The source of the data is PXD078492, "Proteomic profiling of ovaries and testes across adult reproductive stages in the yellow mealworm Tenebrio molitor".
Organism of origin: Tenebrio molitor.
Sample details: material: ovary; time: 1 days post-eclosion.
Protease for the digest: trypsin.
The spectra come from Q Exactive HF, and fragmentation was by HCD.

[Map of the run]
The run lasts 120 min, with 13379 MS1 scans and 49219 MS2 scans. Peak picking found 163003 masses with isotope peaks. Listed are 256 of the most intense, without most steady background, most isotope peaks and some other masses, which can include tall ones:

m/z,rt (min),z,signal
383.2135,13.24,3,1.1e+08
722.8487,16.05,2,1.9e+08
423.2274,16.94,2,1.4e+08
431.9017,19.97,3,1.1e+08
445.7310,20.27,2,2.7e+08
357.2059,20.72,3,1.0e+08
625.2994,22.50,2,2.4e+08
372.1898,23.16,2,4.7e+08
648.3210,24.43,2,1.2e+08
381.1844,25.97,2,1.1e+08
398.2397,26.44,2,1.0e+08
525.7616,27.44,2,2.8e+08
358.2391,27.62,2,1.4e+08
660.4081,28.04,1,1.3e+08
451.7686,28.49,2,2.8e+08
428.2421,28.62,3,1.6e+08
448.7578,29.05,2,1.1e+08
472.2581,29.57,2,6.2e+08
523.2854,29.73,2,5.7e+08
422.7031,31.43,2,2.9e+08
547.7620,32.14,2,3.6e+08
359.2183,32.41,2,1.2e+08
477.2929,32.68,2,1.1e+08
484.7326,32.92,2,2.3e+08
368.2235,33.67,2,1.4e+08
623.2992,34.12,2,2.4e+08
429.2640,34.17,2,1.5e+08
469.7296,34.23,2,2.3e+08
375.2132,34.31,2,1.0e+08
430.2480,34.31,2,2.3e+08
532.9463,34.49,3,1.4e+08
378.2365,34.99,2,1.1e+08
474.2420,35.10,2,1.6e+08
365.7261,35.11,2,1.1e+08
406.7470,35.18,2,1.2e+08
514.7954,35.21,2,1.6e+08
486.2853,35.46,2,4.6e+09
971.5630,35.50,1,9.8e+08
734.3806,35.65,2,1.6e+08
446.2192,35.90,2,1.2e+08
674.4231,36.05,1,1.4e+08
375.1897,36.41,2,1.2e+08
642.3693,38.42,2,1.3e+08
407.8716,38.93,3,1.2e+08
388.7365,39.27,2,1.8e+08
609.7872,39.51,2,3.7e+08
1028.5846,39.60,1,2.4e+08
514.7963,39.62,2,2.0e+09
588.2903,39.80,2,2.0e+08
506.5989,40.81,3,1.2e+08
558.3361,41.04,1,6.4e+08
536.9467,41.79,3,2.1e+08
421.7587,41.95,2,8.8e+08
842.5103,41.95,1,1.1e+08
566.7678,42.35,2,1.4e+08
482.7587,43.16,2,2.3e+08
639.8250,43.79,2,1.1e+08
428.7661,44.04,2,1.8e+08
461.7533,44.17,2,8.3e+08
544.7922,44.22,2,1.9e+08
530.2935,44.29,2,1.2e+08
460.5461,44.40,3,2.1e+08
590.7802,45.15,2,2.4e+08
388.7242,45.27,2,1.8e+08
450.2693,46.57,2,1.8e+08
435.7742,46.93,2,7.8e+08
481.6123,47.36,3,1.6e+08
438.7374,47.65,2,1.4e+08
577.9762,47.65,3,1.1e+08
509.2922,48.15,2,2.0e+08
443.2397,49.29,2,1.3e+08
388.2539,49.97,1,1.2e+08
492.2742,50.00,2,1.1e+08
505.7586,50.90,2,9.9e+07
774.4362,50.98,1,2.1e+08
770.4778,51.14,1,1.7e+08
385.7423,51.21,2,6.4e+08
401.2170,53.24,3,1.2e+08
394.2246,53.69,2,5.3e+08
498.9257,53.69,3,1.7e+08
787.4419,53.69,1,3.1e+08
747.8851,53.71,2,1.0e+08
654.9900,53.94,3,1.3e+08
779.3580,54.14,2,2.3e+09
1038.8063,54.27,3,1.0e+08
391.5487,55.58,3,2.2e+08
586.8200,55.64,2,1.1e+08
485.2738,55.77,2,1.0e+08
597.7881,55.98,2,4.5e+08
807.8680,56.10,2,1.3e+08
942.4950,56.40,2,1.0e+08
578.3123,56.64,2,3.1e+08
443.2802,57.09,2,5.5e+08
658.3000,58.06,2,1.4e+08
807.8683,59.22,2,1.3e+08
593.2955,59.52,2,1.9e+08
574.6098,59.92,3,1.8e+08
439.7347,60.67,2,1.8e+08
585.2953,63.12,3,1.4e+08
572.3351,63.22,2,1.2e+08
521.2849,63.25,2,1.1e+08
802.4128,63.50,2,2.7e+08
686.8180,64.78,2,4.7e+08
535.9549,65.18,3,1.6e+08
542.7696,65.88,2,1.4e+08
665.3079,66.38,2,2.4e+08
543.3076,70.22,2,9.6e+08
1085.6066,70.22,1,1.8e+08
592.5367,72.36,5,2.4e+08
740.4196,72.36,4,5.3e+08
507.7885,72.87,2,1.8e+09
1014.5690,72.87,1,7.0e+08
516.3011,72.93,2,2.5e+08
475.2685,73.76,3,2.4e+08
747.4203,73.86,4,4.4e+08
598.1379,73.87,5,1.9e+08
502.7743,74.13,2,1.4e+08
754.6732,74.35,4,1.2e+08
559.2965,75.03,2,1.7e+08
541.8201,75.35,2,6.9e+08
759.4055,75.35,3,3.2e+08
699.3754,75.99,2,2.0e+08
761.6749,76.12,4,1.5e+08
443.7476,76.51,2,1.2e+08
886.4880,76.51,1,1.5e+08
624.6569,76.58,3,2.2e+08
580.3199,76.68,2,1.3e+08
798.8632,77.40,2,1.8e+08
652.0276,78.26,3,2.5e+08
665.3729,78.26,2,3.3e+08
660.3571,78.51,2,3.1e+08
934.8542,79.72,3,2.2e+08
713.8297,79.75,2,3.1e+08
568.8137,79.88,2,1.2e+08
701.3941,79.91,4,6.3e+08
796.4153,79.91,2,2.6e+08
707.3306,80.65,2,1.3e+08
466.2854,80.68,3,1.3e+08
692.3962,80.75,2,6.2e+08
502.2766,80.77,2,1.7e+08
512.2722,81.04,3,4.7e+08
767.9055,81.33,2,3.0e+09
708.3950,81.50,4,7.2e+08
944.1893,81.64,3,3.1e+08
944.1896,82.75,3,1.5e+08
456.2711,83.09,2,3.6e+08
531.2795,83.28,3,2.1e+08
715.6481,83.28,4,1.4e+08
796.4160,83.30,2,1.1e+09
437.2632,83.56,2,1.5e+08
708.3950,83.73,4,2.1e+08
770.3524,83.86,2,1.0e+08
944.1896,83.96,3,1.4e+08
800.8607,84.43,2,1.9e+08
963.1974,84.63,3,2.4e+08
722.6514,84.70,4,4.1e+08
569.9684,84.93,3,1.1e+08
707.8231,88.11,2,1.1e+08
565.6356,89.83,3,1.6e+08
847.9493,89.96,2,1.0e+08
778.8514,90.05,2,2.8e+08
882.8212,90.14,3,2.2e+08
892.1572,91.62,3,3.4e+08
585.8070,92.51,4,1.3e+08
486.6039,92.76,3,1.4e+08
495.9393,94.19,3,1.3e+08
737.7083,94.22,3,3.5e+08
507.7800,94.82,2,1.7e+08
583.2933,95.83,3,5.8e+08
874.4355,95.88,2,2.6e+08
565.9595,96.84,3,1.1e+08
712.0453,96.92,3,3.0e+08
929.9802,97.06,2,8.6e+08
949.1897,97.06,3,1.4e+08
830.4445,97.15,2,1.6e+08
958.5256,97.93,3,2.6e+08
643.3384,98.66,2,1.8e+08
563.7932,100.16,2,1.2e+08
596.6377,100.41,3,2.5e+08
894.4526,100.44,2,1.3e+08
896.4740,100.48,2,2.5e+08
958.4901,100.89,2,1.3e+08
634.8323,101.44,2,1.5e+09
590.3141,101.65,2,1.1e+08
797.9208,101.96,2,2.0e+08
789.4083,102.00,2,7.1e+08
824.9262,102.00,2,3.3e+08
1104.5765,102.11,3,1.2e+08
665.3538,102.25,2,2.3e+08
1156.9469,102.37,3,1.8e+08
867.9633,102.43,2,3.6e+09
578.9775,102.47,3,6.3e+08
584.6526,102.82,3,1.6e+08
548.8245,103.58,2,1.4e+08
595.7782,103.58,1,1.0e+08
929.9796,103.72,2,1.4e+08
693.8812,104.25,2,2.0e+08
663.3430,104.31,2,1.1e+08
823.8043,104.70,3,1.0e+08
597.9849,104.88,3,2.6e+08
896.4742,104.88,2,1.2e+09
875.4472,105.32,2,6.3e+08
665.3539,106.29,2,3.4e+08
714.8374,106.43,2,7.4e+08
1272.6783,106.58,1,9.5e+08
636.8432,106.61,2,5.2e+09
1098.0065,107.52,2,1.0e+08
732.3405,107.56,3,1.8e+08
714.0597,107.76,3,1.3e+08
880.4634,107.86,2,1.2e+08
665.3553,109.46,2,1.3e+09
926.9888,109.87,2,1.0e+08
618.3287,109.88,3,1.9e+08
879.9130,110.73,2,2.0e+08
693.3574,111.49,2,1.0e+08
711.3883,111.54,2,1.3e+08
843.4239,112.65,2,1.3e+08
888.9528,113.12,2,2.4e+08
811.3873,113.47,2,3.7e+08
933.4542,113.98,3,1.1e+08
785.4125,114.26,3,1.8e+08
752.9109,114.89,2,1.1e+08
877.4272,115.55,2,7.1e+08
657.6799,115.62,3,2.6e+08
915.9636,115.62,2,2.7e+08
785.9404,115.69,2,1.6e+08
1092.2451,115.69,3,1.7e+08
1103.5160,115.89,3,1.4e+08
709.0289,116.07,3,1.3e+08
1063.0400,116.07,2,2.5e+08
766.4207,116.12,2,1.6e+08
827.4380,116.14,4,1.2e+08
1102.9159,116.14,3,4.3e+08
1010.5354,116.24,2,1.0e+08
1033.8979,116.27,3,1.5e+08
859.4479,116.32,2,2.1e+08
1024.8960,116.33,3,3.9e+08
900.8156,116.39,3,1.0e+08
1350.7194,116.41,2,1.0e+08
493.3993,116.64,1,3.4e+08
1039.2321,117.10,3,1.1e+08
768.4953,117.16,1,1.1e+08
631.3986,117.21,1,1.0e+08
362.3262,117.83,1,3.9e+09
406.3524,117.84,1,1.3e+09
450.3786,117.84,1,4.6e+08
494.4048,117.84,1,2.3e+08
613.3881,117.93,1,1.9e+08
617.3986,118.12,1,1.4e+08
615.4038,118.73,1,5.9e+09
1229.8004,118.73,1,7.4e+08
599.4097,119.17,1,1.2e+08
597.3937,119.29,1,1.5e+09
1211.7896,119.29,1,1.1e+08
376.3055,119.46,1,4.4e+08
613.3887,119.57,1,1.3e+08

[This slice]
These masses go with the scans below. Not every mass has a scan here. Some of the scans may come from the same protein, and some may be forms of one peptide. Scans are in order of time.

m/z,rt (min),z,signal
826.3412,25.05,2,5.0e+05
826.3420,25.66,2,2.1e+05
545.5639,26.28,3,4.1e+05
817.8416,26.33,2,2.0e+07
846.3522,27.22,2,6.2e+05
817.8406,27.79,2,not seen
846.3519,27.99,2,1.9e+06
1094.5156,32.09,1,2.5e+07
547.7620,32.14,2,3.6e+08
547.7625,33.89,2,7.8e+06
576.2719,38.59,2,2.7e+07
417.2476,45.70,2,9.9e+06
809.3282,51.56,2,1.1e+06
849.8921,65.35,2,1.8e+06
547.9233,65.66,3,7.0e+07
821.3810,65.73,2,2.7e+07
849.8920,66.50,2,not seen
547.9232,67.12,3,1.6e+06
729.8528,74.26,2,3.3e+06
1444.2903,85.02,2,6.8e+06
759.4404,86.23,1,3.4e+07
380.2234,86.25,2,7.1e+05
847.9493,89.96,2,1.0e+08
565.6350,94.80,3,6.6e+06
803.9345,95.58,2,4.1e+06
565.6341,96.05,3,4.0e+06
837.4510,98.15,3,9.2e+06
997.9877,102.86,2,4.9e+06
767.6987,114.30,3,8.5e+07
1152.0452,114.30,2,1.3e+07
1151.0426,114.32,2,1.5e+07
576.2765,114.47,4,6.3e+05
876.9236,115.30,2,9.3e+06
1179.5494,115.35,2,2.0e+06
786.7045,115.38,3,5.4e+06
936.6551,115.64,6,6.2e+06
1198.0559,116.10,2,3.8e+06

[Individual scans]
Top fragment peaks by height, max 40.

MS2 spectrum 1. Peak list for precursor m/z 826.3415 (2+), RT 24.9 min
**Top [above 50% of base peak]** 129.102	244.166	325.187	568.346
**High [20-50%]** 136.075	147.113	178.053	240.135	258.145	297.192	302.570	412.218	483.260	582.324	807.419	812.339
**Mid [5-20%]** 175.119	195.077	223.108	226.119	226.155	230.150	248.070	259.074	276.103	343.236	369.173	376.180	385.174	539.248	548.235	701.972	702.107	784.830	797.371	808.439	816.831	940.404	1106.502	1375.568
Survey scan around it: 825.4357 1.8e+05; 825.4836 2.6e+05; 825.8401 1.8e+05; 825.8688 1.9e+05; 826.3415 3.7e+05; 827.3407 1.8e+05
Fragment matches: 147.113 is y1, 376.180 is y3, 539.248 is y4, 812.339 is y7, 940.404 is y8, 1375.568 is y12, 276.103 is b2, 129.102 is y1-H2O, 259.074 is b2-NH3, 816.831 is parent-H2O++, 136.075 is imm Y
Top hit: QM[Oxidation]YSGQQGSEYNDK picked at isotope +1
Probability correct: 90%

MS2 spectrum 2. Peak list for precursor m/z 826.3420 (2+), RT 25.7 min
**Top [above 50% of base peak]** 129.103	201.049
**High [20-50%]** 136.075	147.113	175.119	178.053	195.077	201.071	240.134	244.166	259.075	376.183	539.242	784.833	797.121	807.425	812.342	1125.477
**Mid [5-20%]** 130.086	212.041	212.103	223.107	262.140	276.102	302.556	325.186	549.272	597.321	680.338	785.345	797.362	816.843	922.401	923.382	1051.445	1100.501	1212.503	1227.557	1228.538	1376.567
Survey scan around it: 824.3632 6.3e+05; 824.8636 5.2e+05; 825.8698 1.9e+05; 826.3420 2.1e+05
Fragment matches: 147.113 is y1, 262.140 is y2, 376.183 is y3, 539.242 is y4, 812.342 is y7, 1125.477 is y10, 1212.503 is y11, 276.102 is b2, 129.103 is y1-H2O, 130.086 is y1-NH3, 922.401 is y8-H2O, 923.382 is y8-NH3, 1051.445 is y9-NH3, 212.103 is b2-CH4SO, 259.075 is b2-NH3, 816.843 is parent-H2O++, 136.075 is imm Y
Top hit: QM[Oxidation]YSGQQGSEYNDK picked at isotope +1
Probability correct: 99%

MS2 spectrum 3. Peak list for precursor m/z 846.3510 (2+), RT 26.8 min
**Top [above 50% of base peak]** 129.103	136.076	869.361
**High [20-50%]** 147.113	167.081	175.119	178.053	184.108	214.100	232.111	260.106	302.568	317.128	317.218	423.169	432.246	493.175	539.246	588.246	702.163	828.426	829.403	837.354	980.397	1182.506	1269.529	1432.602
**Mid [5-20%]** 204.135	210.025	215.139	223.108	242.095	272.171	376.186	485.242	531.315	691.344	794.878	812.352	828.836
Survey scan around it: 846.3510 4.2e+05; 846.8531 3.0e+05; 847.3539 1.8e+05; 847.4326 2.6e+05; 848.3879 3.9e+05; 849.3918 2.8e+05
Fragment matches: 147.113 is y1, 376.186 is y3, 539.246 is y4, 812.352 is y6, 869.361 is y7, 1182.506 is y10, 1269.529 is y11, 1432.602 is y12, 260.106 is b2, 423.169 is b3, 129.103 is y1-H2O, 980.397 is y8-NH3, 242.095 is b2-H2O, 493.175 is b4-NH3, 232.111 is a2, 837.354 is parent-H2O++, 136.076 is imm Y
Top hit: QMYSGQQGSE[Carbamidomethyl]YNDK
Probability correct: 75%
Also possible: something else 25%

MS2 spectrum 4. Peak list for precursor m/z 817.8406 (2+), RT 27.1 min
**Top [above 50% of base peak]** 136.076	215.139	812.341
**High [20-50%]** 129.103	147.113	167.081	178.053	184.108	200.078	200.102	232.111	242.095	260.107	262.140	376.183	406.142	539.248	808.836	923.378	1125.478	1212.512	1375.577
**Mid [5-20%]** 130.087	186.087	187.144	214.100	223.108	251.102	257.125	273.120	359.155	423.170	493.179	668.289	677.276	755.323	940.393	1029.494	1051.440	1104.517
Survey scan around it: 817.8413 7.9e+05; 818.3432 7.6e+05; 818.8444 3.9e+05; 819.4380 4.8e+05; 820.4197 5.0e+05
Fragment matches: 147.113 is y1, 262.140 is y2, 376.183 is y3, 539.248 is y4, 668.289 is y5, 755.323 is y6, 812.341 is y7, 940.393 is y8, 1125.478 is y10, 1212.512 is y11, 1375.577 is y12, 260.107 is b2, 423.170 is b3, 129.103 is y1-H2O, 130.087 is y1-NH3, 359.155 is y3-NH3, 923.378 is y8-NH3, 1051.440 is y9-NH3, 242.095 is b2-H2O, 406.142 is b3-NH3, 493.179 is b4-NH3, 677.276 is b6-H2O, 232.111 is a2, 808.836 is parent-H2O++, 186.087 is internal GQ, 223.108 is internal YS-CO, 251.102 is internal YS, 257.125 is internal QQ, 273.120 is internal SGQ, 136.076 is imm Y
Top hit: QMYSGQQGSEYNDK
Probability correct: 99%

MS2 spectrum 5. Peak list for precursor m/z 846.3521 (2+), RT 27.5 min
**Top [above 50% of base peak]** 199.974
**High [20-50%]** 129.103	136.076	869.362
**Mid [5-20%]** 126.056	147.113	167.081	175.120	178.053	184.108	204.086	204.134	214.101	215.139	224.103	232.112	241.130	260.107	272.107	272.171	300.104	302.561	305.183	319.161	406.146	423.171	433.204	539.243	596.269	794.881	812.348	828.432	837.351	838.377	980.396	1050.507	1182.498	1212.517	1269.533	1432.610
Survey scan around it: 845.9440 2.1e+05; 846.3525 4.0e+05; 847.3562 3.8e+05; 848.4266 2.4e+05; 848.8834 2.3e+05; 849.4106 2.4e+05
Compared with scan 4, the neutral mass is about 57.02 Da heavier. Recurring here: scan 4's b2, b3 and y1. Moved by the same mass: scan 4's y2 to 319.161, y3 to 433.204, y4 to 596.269, y6 to 812.348, y7 to 869.362.
Fragment matches: 147.113 is y1, 319.161 is y2, 433.204 is y3, 596.269 is y4, 812.348 is y6, 869.362 is y7, 1182.498 is y10, 1269.533 is y11, 1432.610 is y12, 260.107 is b2, 423.171 is b3, 129.103 is y1-H2O, 980.396 is y8-NH3, 406.146 is b3-NH3, 232.112 is a2, 837.351 is parent-H2O++, 136.076 is imm Y
Top hit: QMYSGQQGSEYND[Carbamidomethyl]K
Probability correct: 75%
Also possible: something else 25%

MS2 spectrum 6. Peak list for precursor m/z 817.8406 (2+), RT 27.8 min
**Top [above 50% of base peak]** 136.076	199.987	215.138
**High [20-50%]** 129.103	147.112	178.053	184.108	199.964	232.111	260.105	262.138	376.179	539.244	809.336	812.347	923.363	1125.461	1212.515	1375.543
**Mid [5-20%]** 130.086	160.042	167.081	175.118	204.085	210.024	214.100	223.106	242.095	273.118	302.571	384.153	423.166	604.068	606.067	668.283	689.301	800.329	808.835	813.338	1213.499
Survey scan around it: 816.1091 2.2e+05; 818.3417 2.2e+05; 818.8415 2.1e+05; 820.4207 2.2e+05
The same precursor as scan 4. Shared peaks include that scan's y1, y2, y3, y4, y5, y7, y10 and y11.
Fragment matches: 147.112 is y1, 262.138 is y2, 376.179 is y3, 539.244 is y4, 668.283 is y5, 812.347 is y7, 1125.461 is y10, 1212.515 is y11, 260.105 is b2, 423.166 is b3, 129.103 is y1-H2O, 130.086 is y1-NH3, 923.363 is y8-NH3, 242.095 is b2-H2O, 232.111 is a2, 808.835 is parent-H2O++, 273.118 is internal SGQ, 136.076 is imm Y, 809.336 is parent-H2O++ iso1
Top hit: QMYSGQQGSEYNDK
Probability correct: 99%

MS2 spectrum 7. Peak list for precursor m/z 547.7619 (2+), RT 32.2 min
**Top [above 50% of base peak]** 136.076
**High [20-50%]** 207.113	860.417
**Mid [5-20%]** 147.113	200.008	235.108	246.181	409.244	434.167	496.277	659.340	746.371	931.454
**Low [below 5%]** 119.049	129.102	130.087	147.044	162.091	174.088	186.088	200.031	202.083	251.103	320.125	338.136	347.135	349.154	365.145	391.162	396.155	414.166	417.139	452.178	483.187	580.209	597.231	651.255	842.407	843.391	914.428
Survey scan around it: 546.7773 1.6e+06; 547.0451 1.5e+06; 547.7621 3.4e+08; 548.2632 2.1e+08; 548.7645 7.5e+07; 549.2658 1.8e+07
Fragment matches: 147.113 is y1, 246.181 is y2, 409.244 is y3, 496.277 is y4, 659.340 is y5, 746.371 is y6, 860.417 is y7, 931.454 is y8, 235.108 is b2, 349.154 is b3, 129.102 is y1-H2O, 130.087 is y1-NH3, 842.407 is y7-H2O, 843.391 is y7-NH3, 914.428 is y8-NH3, 207.113 is a2, 174.088 is internal NS-CO, 186.088 is internal AN, 202.083 is internal NS, 251.103 is internal SY, 320.125 is internal SYS-H2O, 338.136 is internal SYS, 347.135 is internal NSY-H2O, 365.145 is internal NSY, 396.155 is internal YSY-H2O, 414.166 is internal YSY, 452.178 is internal NSYS, 136.076 is imm Y
Top hit: YANSYSYVK
Probability correct: 99%

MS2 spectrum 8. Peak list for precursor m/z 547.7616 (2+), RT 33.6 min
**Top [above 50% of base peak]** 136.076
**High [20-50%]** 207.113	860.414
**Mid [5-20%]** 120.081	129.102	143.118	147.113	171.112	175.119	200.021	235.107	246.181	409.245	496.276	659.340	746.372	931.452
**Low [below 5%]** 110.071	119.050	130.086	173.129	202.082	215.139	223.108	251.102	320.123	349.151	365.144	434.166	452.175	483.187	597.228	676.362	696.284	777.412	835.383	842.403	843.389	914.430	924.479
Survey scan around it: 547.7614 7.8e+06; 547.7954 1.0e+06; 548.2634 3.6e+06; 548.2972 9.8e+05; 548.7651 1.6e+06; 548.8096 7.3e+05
The same precursor as scan 7. Recurring here: scan 7's y1, y2, y3, y4, y5, y6, y7 and y8.
Fragment matches: 147.113 is y1, 246.181 is y2, 409.245 is y3, 496.276 is y4, 659.340 is y5, 746.372 is y6, 860.414 is y7, 931.452 is y8, 235.107 is b2, 349.151 is b3, 129.102 is y1-H2O, 130.086 is y1-NH3, 842.403 is y7-H2O, 843.389 is y7-NH3, 914.430 is y8-NH3, 207.113 is a2, 202.082 is internal NS, 223.108 is internal SY-CO, 251.102 is internal SY, 365.144 is internal NSY, 452.175 is internal NSYS, 136.076 is imm Y
Top hit: YANSYSYVK
Probability correct: 99%

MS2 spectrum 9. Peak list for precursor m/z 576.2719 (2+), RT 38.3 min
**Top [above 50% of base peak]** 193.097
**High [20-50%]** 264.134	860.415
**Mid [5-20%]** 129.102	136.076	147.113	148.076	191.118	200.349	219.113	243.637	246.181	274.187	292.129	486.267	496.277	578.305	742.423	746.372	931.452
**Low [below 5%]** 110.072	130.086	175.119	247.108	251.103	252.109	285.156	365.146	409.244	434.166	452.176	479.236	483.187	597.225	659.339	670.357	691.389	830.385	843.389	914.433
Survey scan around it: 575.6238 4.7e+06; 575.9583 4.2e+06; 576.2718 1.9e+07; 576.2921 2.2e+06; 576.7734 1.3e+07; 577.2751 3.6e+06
Against scan 7, the neutral mass is about 57.02 Da heavier. Recurring here: scan 7's y1, y2, y3, y4, y5, y6, y7 and y8. Shifted by that mass: that scan's b2 to 292.129.
Fragment matches: 147.113 is y1, 246.181 is y2, 409.244 is y3, 496.277 is y4, 659.339 is y5, 746.372 is y6, 860.415 is y7, 931.452 is y8, 292.129 is b2, 129.102 is y1-H2O, 130.086 is y1-NH3, 843.389 is y7-NH3, 914.433 is y8-NH3, 193.097 is a1, 264.134 is a2, 251.103 is internal SY, 365.146 is internal NSY, 452.176 is internal NSYS, 136.076 is imm Y
Top hit: [Carbamidomethyl]-YANSYSYVK
Probability correct: 85%
Also possible: something else 15%

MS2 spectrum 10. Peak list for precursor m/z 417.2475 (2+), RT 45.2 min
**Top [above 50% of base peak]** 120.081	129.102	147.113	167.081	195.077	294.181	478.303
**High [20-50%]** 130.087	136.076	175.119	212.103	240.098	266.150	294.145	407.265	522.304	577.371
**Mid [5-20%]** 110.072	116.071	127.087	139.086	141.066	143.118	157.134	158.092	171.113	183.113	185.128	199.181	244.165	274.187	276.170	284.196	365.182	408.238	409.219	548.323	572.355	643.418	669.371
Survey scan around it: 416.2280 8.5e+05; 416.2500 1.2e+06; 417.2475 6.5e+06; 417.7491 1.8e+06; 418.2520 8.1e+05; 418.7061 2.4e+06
Fragment matches: 147.113 is y1, 294.181 is y2, 407.265 is y3, 478.303 is y4, 577.371 is y5, 129.102 is y1-H2O, 130.087 is y1-NH3, 276.170 is y2-H2O, 240.098 is b2-NH3, 409.219 is b4-H2O, 522.304 is b5-H2O, 669.371 is b6-H2O, 158.092 is a1, 408.238 is parent-H2O++, 143.118 is internal AV-CO, 157.134 is internal AL-CO, 171.113 is internal AV, 185.128 is internal AL, 284.196 is internal VAL, 120.081 is imm F
Top hit: [Carbamidomethyl]-QAVALFK
Probability correct: 40%
Also possible: something else 60%

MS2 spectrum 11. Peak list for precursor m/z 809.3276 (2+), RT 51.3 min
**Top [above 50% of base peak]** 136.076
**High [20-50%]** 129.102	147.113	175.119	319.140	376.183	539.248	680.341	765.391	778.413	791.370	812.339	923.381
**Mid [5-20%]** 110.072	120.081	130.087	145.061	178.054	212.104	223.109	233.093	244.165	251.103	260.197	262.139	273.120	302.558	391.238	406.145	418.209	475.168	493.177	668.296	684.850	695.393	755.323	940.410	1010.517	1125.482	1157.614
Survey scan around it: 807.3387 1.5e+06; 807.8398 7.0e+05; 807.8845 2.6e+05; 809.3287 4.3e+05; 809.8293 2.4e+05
Against scan 4, this peptide measures about 17.03 Da lighter. The peaks in common include that scan's y2, y3, y4, y5, y6, y7, y8 and y10. Shifted by that mass: scan 4's b3 to 406.145.
Fragment matches: 147.113 is y1, 262.139 is y2, 376.183 is y3, 539.248 is y4, 668.296 is y5, 755.323 is y6, 812.339 is y7, 940.410 is y8, 1125.482 is y10, 406.145 is b3, 493.177 is b4, 129.102 is y1-H2O, 130.087 is y1-NH3, 923.381 is y8-NH3, 475.168 is b4-H2O, 145.061 is internal SG, 223.109 is internal YS-CO, 233.093 is internal YS-H2O, 251.103 is internal YS, 273.120 is internal SGQ, 136.076 is imm Y
Top hit: [Gln->pyro-Glu]-QMYSGQQGSEYNDK
Probability correct: 99%

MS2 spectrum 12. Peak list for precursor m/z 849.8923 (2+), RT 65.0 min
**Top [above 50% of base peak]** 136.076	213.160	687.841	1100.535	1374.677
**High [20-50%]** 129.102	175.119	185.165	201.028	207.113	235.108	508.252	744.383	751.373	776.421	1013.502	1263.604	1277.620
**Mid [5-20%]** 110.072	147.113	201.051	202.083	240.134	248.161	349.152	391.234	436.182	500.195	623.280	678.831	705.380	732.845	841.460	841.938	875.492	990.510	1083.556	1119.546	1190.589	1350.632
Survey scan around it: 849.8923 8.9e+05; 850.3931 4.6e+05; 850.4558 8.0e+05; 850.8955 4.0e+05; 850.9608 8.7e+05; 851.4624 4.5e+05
Compared with scan 7, the neutral mass is about 604.26 Da heavier. The peaks in common include that scan's b2 and b3. Shifted by that mass: that scan's y1 to 751.373 (y5 here), y3 to 1013.502 (y7 here), y4 to 1100.535 (y8 here), y5 to 1263.604 (y9 here), y6 to 1350.632 (y10 here).
Fragment matches: 175.119 is y1, 508.252 is y3, 623.280 is y4, 751.373 is y5, 1013.502 is y7, 1100.535 is y8, 1263.604 is y9, 1350.632 is y10, 732.845 is y11++, 235.108 is b2, 349.152 is b3, 436.182 is b4, 207.113 is a2, 391.234 is internal YVK, 136.076 is imm Y
Top hit: YANSYSYVKDFE[Carbamidomethyl]R
Probability correct: 70%
Also possible: something else 30%

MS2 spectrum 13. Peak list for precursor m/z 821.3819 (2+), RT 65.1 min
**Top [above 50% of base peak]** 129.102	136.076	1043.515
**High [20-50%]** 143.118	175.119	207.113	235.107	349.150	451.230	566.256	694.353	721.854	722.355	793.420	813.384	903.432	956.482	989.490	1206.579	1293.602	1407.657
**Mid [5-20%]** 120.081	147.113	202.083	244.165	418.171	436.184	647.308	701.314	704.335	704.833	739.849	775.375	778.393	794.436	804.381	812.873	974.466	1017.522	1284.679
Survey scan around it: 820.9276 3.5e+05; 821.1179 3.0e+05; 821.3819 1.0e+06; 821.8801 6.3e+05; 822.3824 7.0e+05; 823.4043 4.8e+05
Relative to scan 7, the neutral mass is about 547.24 Da heavier. The peaks in common include that scan's b2 and b3. Shifted by that mass: scan 7's y1 to 694.353 (y5 here), y2 to 793.420 (y6 here), y3 to 956.482 (y7 here), y4 to 1043.515 (y8 here), y5 to 1206.579 (y9 here).
Fragment matches: 175.119 is y1, 451.230 is y3, 566.256 is y4, 694.353 is y5, 793.420 is y6, 956.482 is y7, 1043.515 is y8, 1206.579 is y9, 1293.602 is y10, 647.308 is y10++, 1407.657 is y11, 704.335 is y11++, 739.849 is y12++, 235.107 is b2, 349.150 is b3, 436.184 is b4, 418.171 is b4-H2O, 207.113 is a2, 812.873 is parent-NH3++, 202.083 is internal NS, 120.081 is imm F, 136.076 is imm Y, 704.833 is y11++ iso1
Top hit: YANSYSYVKDFER
Probability correct: 99%

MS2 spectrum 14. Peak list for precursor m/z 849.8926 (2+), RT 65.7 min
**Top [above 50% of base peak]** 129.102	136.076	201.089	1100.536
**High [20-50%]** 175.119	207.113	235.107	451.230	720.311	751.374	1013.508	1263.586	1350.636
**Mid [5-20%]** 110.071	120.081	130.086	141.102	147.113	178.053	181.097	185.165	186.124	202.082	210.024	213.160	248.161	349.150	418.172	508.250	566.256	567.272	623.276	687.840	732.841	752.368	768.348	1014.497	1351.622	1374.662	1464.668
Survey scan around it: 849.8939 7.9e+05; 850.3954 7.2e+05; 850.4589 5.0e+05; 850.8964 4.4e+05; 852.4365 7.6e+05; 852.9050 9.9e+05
Fragment matches: 175.119 is y1, 451.230 is y3, 623.276 is y4, 751.374 is y5, 1013.508 is y7, 1100.536 is y8, 1263.586 is y9, 1350.636 is y10, 1464.668 is y11, 732.841 is y11++, 768.348 is y12++, 235.107 is b2, 349.150 is b3, 418.172 is b4-H2O, 207.113 is a2, 202.082 is internal NS, 120.081 is imm F, 136.076 is imm Y
Top hit: YANSYSYVKD[Carbamidomethyl]FER
Probability correct: 35%
Also possible: YANSYSYVKDFE[Carbamidomethyl]R 25%; YANSYSYVK[Carbamidomethyl]DFER 15%; something else 25%
Positional isomers that this scan does not fully resolve.

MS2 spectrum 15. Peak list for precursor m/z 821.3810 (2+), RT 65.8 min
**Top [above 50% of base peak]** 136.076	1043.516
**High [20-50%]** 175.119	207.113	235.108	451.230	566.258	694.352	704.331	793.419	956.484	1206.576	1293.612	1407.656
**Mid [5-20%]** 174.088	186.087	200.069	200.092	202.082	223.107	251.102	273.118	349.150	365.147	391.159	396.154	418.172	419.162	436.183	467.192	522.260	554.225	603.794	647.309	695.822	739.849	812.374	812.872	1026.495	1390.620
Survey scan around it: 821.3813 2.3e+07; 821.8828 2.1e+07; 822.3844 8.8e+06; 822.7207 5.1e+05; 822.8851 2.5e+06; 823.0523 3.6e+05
The same precursor as scan 13. Shared peaks include scan 13's y7, y8, y9, y10, y10++, y11, y11++ and y12++.
Fragment matches: 175.119 is y1, 451.230 is y3, 566.258 is y4, 694.352 is y5, 793.419 is y6, 956.484 is y7, 1043.516 is y8, 522.260 is y8++, 1206.576 is y9, 603.794 is y9++, 1293.612 is y10, 647.309 is y10++, 1407.656 is y11, 704.331 is y11++, 739.849 is y12++, 235.108 is b2, 349.150 is b3, 436.183 is b4, 1026.495 is y8-NH3, 1390.620 is y11-NH3, 695.822 is y11-NH3++, 418.172 is b4-H2O, 207.113 is a2, 812.374 is parent-H2O++, 812.872 is parent-NH3++, 174.088 is internal NS-CO, 186.087 is internal AN, 202.082 is internal NS, 223.107 is internal SY-CO, 251.102 is internal SY, 273.118 is internal ANS, 365.147 is internal NSY, 136.076 is imm Y
Top hit: YANSYSYVKDFER
Probability correct: 99%

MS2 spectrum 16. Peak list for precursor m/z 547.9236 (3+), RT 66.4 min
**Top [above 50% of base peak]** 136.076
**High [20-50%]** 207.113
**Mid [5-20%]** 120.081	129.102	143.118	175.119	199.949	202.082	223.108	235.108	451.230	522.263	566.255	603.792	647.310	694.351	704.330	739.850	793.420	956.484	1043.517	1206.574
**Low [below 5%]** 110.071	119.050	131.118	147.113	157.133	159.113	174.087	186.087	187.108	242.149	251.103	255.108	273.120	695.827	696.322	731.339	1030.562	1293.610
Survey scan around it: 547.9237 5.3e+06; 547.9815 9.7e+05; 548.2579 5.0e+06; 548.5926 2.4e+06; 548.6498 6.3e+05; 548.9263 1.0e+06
Same neutral mass as scan 13, in a different charge state. Shared peaks include that scan's y6, y7, y8, y9, y10, y10++, y11++ and y12++.
Fragment matches: 175.119 is y1, 451.230 is y3, 566.255 is y4, 694.351 is y5, 793.420 is y6, 956.484 is y7, 1043.517 is y8, 522.263 is y8++, 1206.574 is y9, 603.792 is y9++, 1293.610 is y10, 647.310 is y10++, 704.330 is y11++, 739.850 is y12++, 235.108 is b2, 731.339 is y12-NH3++, 207.113 is a2, 174.087 is internal NS-CO, 186.087 is internal AN, 202.082 is internal NS, 223.108 is internal SY-CO, 251.103 is internal SY, 255.108 is internal ANS-H2O, 273.120 is internal ANS, 120.081 is imm F, 136.076 is imm Y
Top hit: YANSYSYVKDFER
Probability correct: 99%

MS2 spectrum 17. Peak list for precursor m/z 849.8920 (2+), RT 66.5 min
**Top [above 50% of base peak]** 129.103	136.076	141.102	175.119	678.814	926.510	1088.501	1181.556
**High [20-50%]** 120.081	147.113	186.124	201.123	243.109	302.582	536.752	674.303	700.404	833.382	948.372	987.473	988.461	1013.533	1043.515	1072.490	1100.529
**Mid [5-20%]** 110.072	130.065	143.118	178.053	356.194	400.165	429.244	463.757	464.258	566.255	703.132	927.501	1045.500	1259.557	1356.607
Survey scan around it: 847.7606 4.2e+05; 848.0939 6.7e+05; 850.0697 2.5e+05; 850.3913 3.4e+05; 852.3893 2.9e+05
Fragment matches: 175.119 is y1, 566.255 is y4, 1043.515 is y8, 120.081 is imm F, 136.076 is imm Y
Top hit: [Carbamidomethyl]-YANSYSYVKDFER
Probability correct: 40%
Also possible: something else 60%

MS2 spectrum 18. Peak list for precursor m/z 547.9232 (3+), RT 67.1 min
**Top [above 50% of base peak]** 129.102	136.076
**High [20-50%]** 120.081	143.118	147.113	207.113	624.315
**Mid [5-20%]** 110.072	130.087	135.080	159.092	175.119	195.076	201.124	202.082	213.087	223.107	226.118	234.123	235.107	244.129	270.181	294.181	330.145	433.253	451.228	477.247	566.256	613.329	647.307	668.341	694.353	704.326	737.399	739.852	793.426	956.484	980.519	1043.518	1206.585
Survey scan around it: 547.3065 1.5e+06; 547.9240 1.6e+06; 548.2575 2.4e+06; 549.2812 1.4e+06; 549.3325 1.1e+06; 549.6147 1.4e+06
Same neutral mass as scan 15, at another charge. The peaks in common include scan 15's y5, y6, y7, y8, y9, y10++, y11++ and y12++.
Fragment matches: 175.119 is y1, 451.228 is y3, 226.118 is y3++, 566.256 is y4, 694.353 is y5, 793.426 is y6, 956.484 is y7, 1043.518 is y8, 1206.585 is y9, 647.307 is y10++, 704.326 is y11++, 739.852 is y12++, 235.107 is b2, 207.113 is a2, 202.082 is internal NS, 244.129 is internal KD, 120.081 is imm F, 136.076 is imm Y
Top hit: YANSYSYVKDFER
Probability correct: 99%

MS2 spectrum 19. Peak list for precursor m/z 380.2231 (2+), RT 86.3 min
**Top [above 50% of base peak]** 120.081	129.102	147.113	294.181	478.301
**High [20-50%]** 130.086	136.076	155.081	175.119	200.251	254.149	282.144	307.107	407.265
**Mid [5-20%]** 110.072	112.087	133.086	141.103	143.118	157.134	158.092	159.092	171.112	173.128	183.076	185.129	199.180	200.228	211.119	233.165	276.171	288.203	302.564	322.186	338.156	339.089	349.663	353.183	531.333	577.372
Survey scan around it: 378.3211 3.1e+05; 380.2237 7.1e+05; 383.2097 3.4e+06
Fragment matches: 147.113 is y1, 294.181 is y2, 407.265 is y3, 478.301 is y4, 577.372 is y5, 183.076 is b2, 282.144 is b3, 353.183 is b4, 129.102 is y1-H2O, 130.086 is y1-NH3, 276.171 is y2-H2O, 155.081 is a2, 254.149 is a3, 143.118 is internal AV-CO, 157.134 is internal AL-CO, 171.112 is internal AV, 185.129 is internal AL, 120.081 is imm F
Top hit: [Gln->pyro-Glu]-QAVALFK
Probability correct: 99%

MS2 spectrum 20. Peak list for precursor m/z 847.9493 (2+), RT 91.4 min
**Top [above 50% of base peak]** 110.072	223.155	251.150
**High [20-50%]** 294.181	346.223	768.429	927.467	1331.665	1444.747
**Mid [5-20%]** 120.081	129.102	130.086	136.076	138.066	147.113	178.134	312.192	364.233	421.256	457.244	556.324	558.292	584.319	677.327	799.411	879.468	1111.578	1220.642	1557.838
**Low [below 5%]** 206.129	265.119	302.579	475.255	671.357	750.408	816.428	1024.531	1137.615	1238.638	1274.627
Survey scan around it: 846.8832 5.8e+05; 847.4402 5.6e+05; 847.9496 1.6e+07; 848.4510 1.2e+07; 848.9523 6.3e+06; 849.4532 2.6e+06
Fragment matches: 147.113 is y1, 294.181 is y2, 457.244 is y3, 558.292 is y4, 768.429 is y6, 1111.578 is y9, 1331.665 is y11, 1444.747 is y12, 1557.838 is y13, 251.150 is b2, 364.233 is b3, 421.256 is b4, 584.319 is b5, 671.357 is b6, 799.411 is b7, 927.467 is b8, 1137.615 is b10, 129.102 is y1-H2O, 130.086 is y1-NH3, 879.468 is y7-NH3, 346.223 is b3-H2O, 1220.642 is b11-H2O, 223.155 is a2, 556.324 is a5, 265.119 is internal TY, 312.192 is internal PLT, 475.255 is internal PLTY, 110.072 is imm H, 120.081 is imm F, 136.076 is imm Y
Top hit: HLLGYSQQPLTYFK
Probability correct: 99%

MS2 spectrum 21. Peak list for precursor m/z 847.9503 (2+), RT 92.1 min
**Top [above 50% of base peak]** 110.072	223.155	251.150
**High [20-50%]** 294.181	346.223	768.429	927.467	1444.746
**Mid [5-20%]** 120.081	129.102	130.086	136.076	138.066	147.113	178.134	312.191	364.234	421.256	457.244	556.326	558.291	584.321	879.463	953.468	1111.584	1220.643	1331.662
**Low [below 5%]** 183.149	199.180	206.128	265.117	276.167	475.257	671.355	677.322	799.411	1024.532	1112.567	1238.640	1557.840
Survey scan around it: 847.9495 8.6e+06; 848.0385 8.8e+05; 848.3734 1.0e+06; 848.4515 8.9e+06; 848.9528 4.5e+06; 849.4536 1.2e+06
The same precursor as scan 20. Shared peaks include scan 20's y2, y3, y4, y6, y9, y11, y12 and y13.
Fragment matches: 147.113 is y1, 294.181 is y2, 457.244 is y3, 558.291 is y4, 768.429 is y6, 1111.584 is y9, 1331.662 is y11, 1444.746 is y12, 1557.840 is y13, 251.150 is b2, 364.234 is b3, 421.256 is b4, 584.321 is b5, 671.355 is b6, 799.411 is b7, 927.467 is b8, 129.102 is y1-H2O, 130.086 is y1-NH3, 879.463 is y7-NH3, 346.223 is b3-H2O, 1220.643 is b11-H2O, 223.155 is a2, 556.326 is a5, 265.117 is internal TY, 312.191 is internal PLT, 475.257 is internal PLTY, 110.072 is imm H, 120.081 is imm F, 136.076 is imm Y
Top hit: HLLGYSQQPLTYFK
Probability correct: 99%

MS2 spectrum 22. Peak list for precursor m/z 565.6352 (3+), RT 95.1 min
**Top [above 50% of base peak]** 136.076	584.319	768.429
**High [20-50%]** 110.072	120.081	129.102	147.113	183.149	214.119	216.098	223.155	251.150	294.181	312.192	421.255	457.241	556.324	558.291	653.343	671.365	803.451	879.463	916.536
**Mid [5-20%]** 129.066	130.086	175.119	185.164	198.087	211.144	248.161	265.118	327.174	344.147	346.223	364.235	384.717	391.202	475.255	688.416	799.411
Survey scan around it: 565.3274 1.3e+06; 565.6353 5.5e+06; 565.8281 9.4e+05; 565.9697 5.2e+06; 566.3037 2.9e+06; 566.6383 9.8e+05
The same neutral mass as scan 20, at another charge, but 4 min later. The peaks in common include scan 20's b4, b5, b7, y1, y2, y3, y4 and y6.
Fragment matches: 147.113 is y1, 294.181 is y2, 457.241 is y3, 558.291 is y4, 768.429 is y6, 384.717 is y6++, 251.150 is b2, 364.235 is b3, 421.255 is b4, 584.319 is b5, 799.411 is b7, 129.102 is y1-H2O, 130.086 is y1-NH3, 879.463 is y7-NH3, 346.223 is b3-H2O, 653.343 is b6-H2O, 327.174 is b6-H2O++, 391.202 is b7-H2O++, 223.155 is a2, 556.324 is a5, 183.149 is internal PL-CO, 198.087 is internal SQ-H2O, 211.144 is internal PL, 216.098 is internal SQ, 265.118 is internal TY, 312.192 is internal PLT, 475.255 is internal PLTY, 110.072 is imm H, 120.081 is imm F, 136.076 is imm Y
Top hit: HLLGYSQQPLTYFK
Probability correct: 99%

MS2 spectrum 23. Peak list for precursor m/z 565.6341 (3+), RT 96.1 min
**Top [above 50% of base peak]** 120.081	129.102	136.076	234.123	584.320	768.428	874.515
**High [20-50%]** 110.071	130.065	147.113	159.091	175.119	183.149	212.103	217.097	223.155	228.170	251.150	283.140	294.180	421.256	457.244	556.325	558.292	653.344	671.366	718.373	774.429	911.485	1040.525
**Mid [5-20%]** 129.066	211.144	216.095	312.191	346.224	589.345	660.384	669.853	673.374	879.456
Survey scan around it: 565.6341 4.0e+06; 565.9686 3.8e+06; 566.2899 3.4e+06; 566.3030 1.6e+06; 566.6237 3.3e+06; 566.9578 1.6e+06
The same precursor as scan 22. Recurring here: scan 22's b2, b4, b5, y1, y2, y3, y4 and y6.
Fragment matches: 147.113 is y1, 294.180 is y2, 457.244 is y3, 558.292 is y4, 768.428 is y6, 251.150 is b2, 421.256 is b4, 584.320 is b5, 129.102 is y1-H2O, 879.456 is y7-NH3, 346.224 is b3-H2O, 653.344 is b6-H2O, 223.155 is a2, 556.325 is a5, 183.149 is internal PL-CO, 211.144 is internal PL, 216.095 is internal SQ, 312.191 is internal PLT, 110.071 is imm H, 120.081 is imm F, 136.076 is imm Y
Top hit: HLLGYSQQPLTYFK
Probability correct: 99%

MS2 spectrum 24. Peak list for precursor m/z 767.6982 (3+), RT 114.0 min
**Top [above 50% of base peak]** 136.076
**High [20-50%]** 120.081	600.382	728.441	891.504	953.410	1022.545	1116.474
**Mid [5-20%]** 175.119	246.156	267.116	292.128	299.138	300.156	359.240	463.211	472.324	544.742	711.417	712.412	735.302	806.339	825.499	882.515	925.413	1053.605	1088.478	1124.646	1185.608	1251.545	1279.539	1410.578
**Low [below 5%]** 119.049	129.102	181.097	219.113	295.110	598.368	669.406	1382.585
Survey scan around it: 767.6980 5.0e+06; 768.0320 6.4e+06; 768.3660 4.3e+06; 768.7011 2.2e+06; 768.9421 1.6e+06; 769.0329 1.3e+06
Fragment matches: 175.119 is y1, 246.156 is y2, 359.240 is y3, 472.324 is y4, 600.382 is y5, 728.441 is y6, 891.504 is y7, 1022.545 is y8, 1185.608 is y9, 735.302 is b6, 806.339 is b7, 953.410 is b8, 1116.474 is b9, 1279.539 is b10, 1410.578 is b11, 711.417 is y6-NH3, 925.413 is a8, 1088.478 is a9, 1251.545 is a10, 1382.585 is a11, 219.113 is internal AF, 267.116 is internal YM-CO, 292.128 is internal YQ, 295.110 is internal YM, 120.081 is imm F, 136.076 is imm Y
Top hit: YDNRGEAFYYMYQQILAR
Probability correct: 99%

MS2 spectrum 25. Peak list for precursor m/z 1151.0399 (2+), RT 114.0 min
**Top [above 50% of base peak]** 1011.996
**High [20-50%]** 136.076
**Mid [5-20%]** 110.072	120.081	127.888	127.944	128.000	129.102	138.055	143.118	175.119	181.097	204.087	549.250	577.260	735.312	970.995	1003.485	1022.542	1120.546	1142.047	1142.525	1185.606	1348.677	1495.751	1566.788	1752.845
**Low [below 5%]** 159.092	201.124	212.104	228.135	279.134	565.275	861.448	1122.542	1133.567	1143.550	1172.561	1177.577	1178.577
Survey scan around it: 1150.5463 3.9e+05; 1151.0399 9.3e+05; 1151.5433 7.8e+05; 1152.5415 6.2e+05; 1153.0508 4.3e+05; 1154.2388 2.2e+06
The same neutral mass as scan 24, in a different charge state and at about the same time. Shared peaks include that scan's b6, y1, y8 and y9.
Fragment matches: 175.119 is y1, 1022.542 is y8, 1185.606 is y9, 1348.677 is y10, 1495.751 is y11, 1566.788 is y12, 1752.845 is y14, 1011.996 is y16++, 549.250 is b4, 735.312 is b6, 1003.485 is y16-NH3++, 1142.047 is parent-H2O++, 1142.525 is parent-NH3++, 120.081 is imm F, 136.076 is imm Y
Top hit: YDNRGEAFYYMYQQILAR
Probability correct: 90%

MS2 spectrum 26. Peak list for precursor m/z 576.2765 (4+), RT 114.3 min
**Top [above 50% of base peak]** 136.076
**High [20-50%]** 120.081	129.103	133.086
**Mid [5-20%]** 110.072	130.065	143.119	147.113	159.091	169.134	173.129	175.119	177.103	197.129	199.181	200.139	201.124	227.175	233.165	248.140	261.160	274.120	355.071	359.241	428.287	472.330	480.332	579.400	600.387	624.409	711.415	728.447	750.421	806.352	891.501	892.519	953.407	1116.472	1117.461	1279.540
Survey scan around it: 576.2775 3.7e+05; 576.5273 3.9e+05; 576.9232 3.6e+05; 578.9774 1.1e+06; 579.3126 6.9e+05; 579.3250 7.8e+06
Fragment matches: 175.119 is y1, 359.241 is y3, 472.330 is y4, 600.387 is y5, 728.447 is y6, 891.501 is y7, 806.352 is b7, 953.407 is b8, 1116.472 is b9, 1279.540 is b10, 711.415 is y6-NH3, 199.181 is internal IL-CO, 227.175 is internal IL, 120.081 is imm F, 136.076 is imm Y
Top hit: YDNRGEAFYYMYQQILAR picked at isotope +1
Probability correct: 99%

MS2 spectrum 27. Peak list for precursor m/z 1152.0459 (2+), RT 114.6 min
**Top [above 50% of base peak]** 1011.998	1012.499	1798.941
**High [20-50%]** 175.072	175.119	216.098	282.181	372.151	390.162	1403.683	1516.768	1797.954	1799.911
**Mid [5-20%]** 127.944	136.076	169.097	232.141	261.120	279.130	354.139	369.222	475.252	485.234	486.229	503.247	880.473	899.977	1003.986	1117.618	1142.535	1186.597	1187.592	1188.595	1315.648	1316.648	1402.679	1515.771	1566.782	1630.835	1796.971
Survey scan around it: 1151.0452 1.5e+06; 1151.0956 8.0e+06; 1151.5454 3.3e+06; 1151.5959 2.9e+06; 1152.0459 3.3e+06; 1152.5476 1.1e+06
Fragment matches: 175.119 is y1, 1566.782 is y12, 1011.998 is y16++, 1142.535 is parent-NH3++, 136.076 is imm Y, 1012.499 is y16++ iso1
Top hit: YDNRGEAFYYMYQQILAR picked at isotope +2
Probability correct: 60%
Also possible: something else 40%

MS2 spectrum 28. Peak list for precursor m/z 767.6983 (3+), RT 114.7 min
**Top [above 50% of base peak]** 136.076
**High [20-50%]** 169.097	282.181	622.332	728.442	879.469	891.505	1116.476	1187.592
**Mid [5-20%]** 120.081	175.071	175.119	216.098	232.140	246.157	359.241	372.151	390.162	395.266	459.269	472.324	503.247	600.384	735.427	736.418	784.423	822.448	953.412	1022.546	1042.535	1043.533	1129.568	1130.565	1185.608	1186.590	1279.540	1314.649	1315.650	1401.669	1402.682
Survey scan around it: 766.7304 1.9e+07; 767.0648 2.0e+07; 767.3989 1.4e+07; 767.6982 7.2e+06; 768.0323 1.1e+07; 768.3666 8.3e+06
The same precursor as scan 24. Shared peaks include scan 24's y2, y3, y4, y5, y6, y7, y8 and y9.
Fragment matches: 175.119 is y1, 246.157 is y2, 359.241 is y3, 472.324 is y4, 600.384 is y5, 728.442 is y6, 891.505 is y7, 1022.546 is y8, 1185.608 is y9, 953.412 is b8, 1116.476 is b9, 1279.540 is b10, 120.081 is imm F, 136.076 is imm Y
Top hit: YDNRGEAFYYMYQQILAR
Probability correct: 99%

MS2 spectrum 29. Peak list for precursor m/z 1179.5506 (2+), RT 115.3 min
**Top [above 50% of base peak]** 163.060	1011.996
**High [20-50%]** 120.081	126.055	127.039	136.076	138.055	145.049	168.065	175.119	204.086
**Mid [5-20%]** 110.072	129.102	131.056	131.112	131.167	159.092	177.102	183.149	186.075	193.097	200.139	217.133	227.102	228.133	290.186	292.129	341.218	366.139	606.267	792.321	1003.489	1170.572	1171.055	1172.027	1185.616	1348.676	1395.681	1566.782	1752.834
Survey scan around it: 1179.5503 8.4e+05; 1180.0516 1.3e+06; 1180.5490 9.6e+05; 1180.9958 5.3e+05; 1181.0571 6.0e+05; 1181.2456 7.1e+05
Fragment matches: 175.119 is y1, 1185.616 is y9, 1348.676 is y10, 1566.782 is y12, 1752.834 is y14, 1011.996 is y16++, 606.267 is b4, 792.321 is b6, 1003.489 is y16-NH3++, 193.097 is a1, 1171.055 is parent-NH3++, 120.081 is imm F, 136.076 is imm Y
Top hit: [Carbamidomethyl]-YDNRGEAFYYMYQQILAR
Probability correct: 35%
Also possible: something else 65%

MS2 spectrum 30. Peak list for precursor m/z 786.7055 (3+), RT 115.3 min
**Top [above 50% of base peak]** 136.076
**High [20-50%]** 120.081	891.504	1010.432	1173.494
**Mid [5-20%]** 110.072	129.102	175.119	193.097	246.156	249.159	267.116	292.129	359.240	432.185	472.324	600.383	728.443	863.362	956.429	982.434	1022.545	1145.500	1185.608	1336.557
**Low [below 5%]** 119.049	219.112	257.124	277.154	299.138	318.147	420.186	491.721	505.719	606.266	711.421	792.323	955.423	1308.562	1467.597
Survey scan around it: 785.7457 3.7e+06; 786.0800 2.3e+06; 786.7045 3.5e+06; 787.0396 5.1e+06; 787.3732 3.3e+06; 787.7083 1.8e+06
Compared with scan 28, the neutral mass is about 57.02 Da heavier. Recurring here: that scan's y2, y3, y4, y5, y6, y7, y8 and y9. Shifted by that mass: scan 28's b8 to 1010.432, b9 to 1173.494, b10 to 1336.557.
Fragment matches: 175.119 is y1, 246.156 is y2, 359.240 is y3, 472.324 is y4, 600.383 is y5, 728.443 is y6, 891.504 is y7, 1022.545 is y8, 1185.608 is y9, 606.266 is b4, 792.323 is b6, 863.362 is b7, 432.185 is b7++, 1010.432 is b8, 505.719 is b8++, 1173.494 is b9, 1336.557 is b10, 1467.597 is b11, 711.421 is y6-NH3, 193.097 is a1, 982.434 is a8, 1145.500 is a9, 1308.562 is a10, 219.112 is internal AF, 257.124 is internal QQ, 292.129 is internal YQ, 420.186 is internal YQQ, 120.081 is imm F, 136.076 is imm Y
Top hit: [Carbamidomethyl]-YDNRGEAFYYMYQQILAR
Probability correct: 55%
Also possible: YD[Carbamidomethyl]NRGEAFYYMYQQILAR 10%; YDNRGE[Carbamidomethyl]AFYYMYQQILAR 5%; something else 30%
Positional isomers that this scan does not fully resolve.

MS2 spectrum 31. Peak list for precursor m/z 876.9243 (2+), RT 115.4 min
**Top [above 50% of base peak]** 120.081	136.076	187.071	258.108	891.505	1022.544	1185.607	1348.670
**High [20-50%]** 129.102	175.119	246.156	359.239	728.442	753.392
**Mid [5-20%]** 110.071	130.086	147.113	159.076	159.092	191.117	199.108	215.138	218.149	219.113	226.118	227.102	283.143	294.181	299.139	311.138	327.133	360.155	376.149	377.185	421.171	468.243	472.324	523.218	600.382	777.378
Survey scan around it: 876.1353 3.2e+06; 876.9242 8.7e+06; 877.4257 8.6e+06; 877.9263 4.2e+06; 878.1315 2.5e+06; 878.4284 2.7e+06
Relative to scan 25, this peptide measures about 548.23 Da lighter. The peaks in common include that scan's y1, y8, y9 and y10.
Fragment matches: 175.119 is y1, 246.156 is y2, 359.239 is y3, 472.324 is y4, 600.382 is y5, 728.442 is y6, 891.505 is y7, 1022.544 is y8, 1185.607 is y9, 1348.670 is y10, 187.071 is b2, 258.108 is b3, 159.076 is a2, 191.117 is internal AF-CO, 219.113 is internal AF, 283.143 is internal FY-CO, 299.139 is internal YY-CO, 311.138 is internal FY, 327.133 is internal YY, 120.081 is imm F, 136.076 is imm Y
Top hit: GEAFYYMYQQILAR
Probability correct: 99%

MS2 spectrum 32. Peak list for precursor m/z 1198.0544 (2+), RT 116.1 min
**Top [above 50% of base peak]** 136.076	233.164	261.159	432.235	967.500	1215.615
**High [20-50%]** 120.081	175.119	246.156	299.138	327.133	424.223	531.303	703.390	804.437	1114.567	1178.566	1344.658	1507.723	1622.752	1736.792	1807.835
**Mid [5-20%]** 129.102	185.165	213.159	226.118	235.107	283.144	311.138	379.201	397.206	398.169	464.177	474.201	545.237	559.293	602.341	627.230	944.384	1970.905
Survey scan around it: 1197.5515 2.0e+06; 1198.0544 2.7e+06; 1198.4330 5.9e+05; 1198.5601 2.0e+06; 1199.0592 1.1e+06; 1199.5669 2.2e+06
Fragment matches: 175.119 is y1, 246.156 is y2, 432.235 is y3, 531.303 is y4, 602.341 is y5, 703.390 is y6, 804.437 is y7, 967.500 is y8, 1114.567 is y9, 1215.615 is y10, 1344.658 is y11, 1507.723 is y12, 1622.752 is y13, 1736.792 is y14, 1807.835 is y15, 1970.905 is y16, 261.159 is b2, 424.223 is b3, 233.164 is a2, 235.107 is internal YA, 283.144 is internal FY-CO, 299.138 is internal YY-CO, 311.138 is internal FY, 327.133 is internal YY, 398.169 is internal YYA, 464.177 is internal YAND, 474.201 is internal FYY, 545.237 is internal FYYA, 120.081 is imm F, 136.076 is imm Y
Top hit: LFYYANDYETFYTTAVWAR picked at isotope +1
Probability correct: 99%

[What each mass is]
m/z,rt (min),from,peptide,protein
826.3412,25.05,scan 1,QM[Oxidation]YSGQQGSEYNDK picked at isotope +1,Hexamerin 2 (Q95PI7)
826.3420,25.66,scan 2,QM[Oxidation]YSGQQGSEYNDK picked at isotope +1,Hexamerin 2 (Q95PI7)
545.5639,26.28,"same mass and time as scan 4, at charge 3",QMYSGQQGSEYNDK,Hexamerin 2 (Q95PI7)
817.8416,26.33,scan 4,QMYSGQQGSEYNDK,Hexamerin 2 (Q95PI7)
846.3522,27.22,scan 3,QMYSGQQGSE[Carbamidomethyl]YNDK (uncertain),"Hexamerin 2 (Q95PI7), if the peptide is right"
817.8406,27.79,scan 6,QMYSGQQGSEYNDK,Hexamerin 2 (Q95PI7)
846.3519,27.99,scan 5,QMYSGQQGSEYND[Carbamidomethyl]K (uncertain),"Hexamerin 2 (Q95PI7), if the peptide is right"
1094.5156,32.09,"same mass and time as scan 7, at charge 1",YANSYSYVK,Hexamerin 2 (Q95PI7)
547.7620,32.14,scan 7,YANSYSYVK,Hexamerin 2 (Q95PI7)
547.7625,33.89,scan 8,YANSYSYVK,Hexamerin 2 (Q95PI7)
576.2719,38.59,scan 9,[Carbamidomethyl]-YANSYSYVK,Hexamerin 2 (Q95PI7)
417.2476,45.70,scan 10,[Carbamidomethyl]-QAVALFK (only a guess),"Hexamerin 2 (Q95PI7), if the peptide is right"
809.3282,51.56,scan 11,[Gln->pyro-Glu]-QMYSGQQGSEYNDK,Hexamerin 2 (Q95PI7)
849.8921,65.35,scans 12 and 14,YANSYSYVKDFE[Carbamidomethyl]R (uncertain),"Hexamerin 2 (Q95PI7), if the peptide is right"
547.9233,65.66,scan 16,YANSYSYVKDFER,Hexamerin 2 (Q95PI7)
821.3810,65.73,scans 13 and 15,YANSYSYVKDFER,Hexamerin 2 (Q95PI7)
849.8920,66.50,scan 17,[Carbamidomethyl]-YANSYSYVKDFER (only a guess),"Hexamerin 2 (Q95PI7), if the peptide is right"
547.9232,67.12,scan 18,YANSYSYVKDFER,Hexamerin 2 (Q95PI7)
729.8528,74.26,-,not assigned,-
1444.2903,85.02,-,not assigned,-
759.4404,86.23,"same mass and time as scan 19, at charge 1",[Gln->pyro-Glu]-QAVALFK,Hexamerin 2 (Q95PI7)
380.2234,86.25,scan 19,[Gln->pyro-Glu]-QAVALFK,Hexamerin 2 (Q95PI7)
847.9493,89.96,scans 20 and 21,HLLGYSQQPLTYFK,Hexamerin 2 (Q95PI7)
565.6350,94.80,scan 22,HLLGYSQQPLTYFK,Hexamerin 2 (Q95PI7)
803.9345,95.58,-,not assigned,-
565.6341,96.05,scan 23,HLLGYSQQPLTYFK,Hexamerin 2 (Q95PI7)
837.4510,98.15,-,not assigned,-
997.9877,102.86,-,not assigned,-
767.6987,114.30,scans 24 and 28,YDNRGEAFYYMYQQILAR,Hexamerin 2 (Q95PI7)
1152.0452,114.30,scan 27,YDNRGEAFYYMYQQILAR picked at isotope +2 (uncertain),"Hexamerin 2 (Q95PI7), if the peptide is right"
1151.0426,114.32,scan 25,YDNRGEAFYYMYQQILAR,Hexamerin 2 (Q95PI7)
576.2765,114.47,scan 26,YDNRGEAFYYMYQQILAR picked at isotope +1,Hexamerin 2 (Q95PI7)
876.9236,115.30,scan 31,GEAFYYMYQQILAR,Hexamerin 2 (Q95PI7)
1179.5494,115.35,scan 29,[Carbamidomethyl]-YDNRGEAFYYMYQQILAR (only a guess),"Hexamerin 2 (Q95PI7), if the peptide is right"
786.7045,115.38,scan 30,[Carbamidomethyl]-YDNRGEAFYYMYQQILAR (uncertain),"Hexamerin 2 (Q95PI7), if the peptide is right"
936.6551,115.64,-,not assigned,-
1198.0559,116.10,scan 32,LFYYANDYETFYTTAVWAR picked at isotope +1,Hexamerin 2 (Q95PI7)

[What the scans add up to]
- Scans 1, 2, 4, 6, 7, 8, 9, 11, 13, 15, 16, 18, 19, 20, 21, 22, 23, 24, 25, 26, 28, 31 and 32: 8 peptides of Hexamerin 2 (Q95PI7). These scans cover residues 99-124, 176-189, 241-258, 321-333 and 388-401 of its 702 residues. Scans 3, 5, 10, 12, 14, 17, 27, 29 and 30 may belong here too.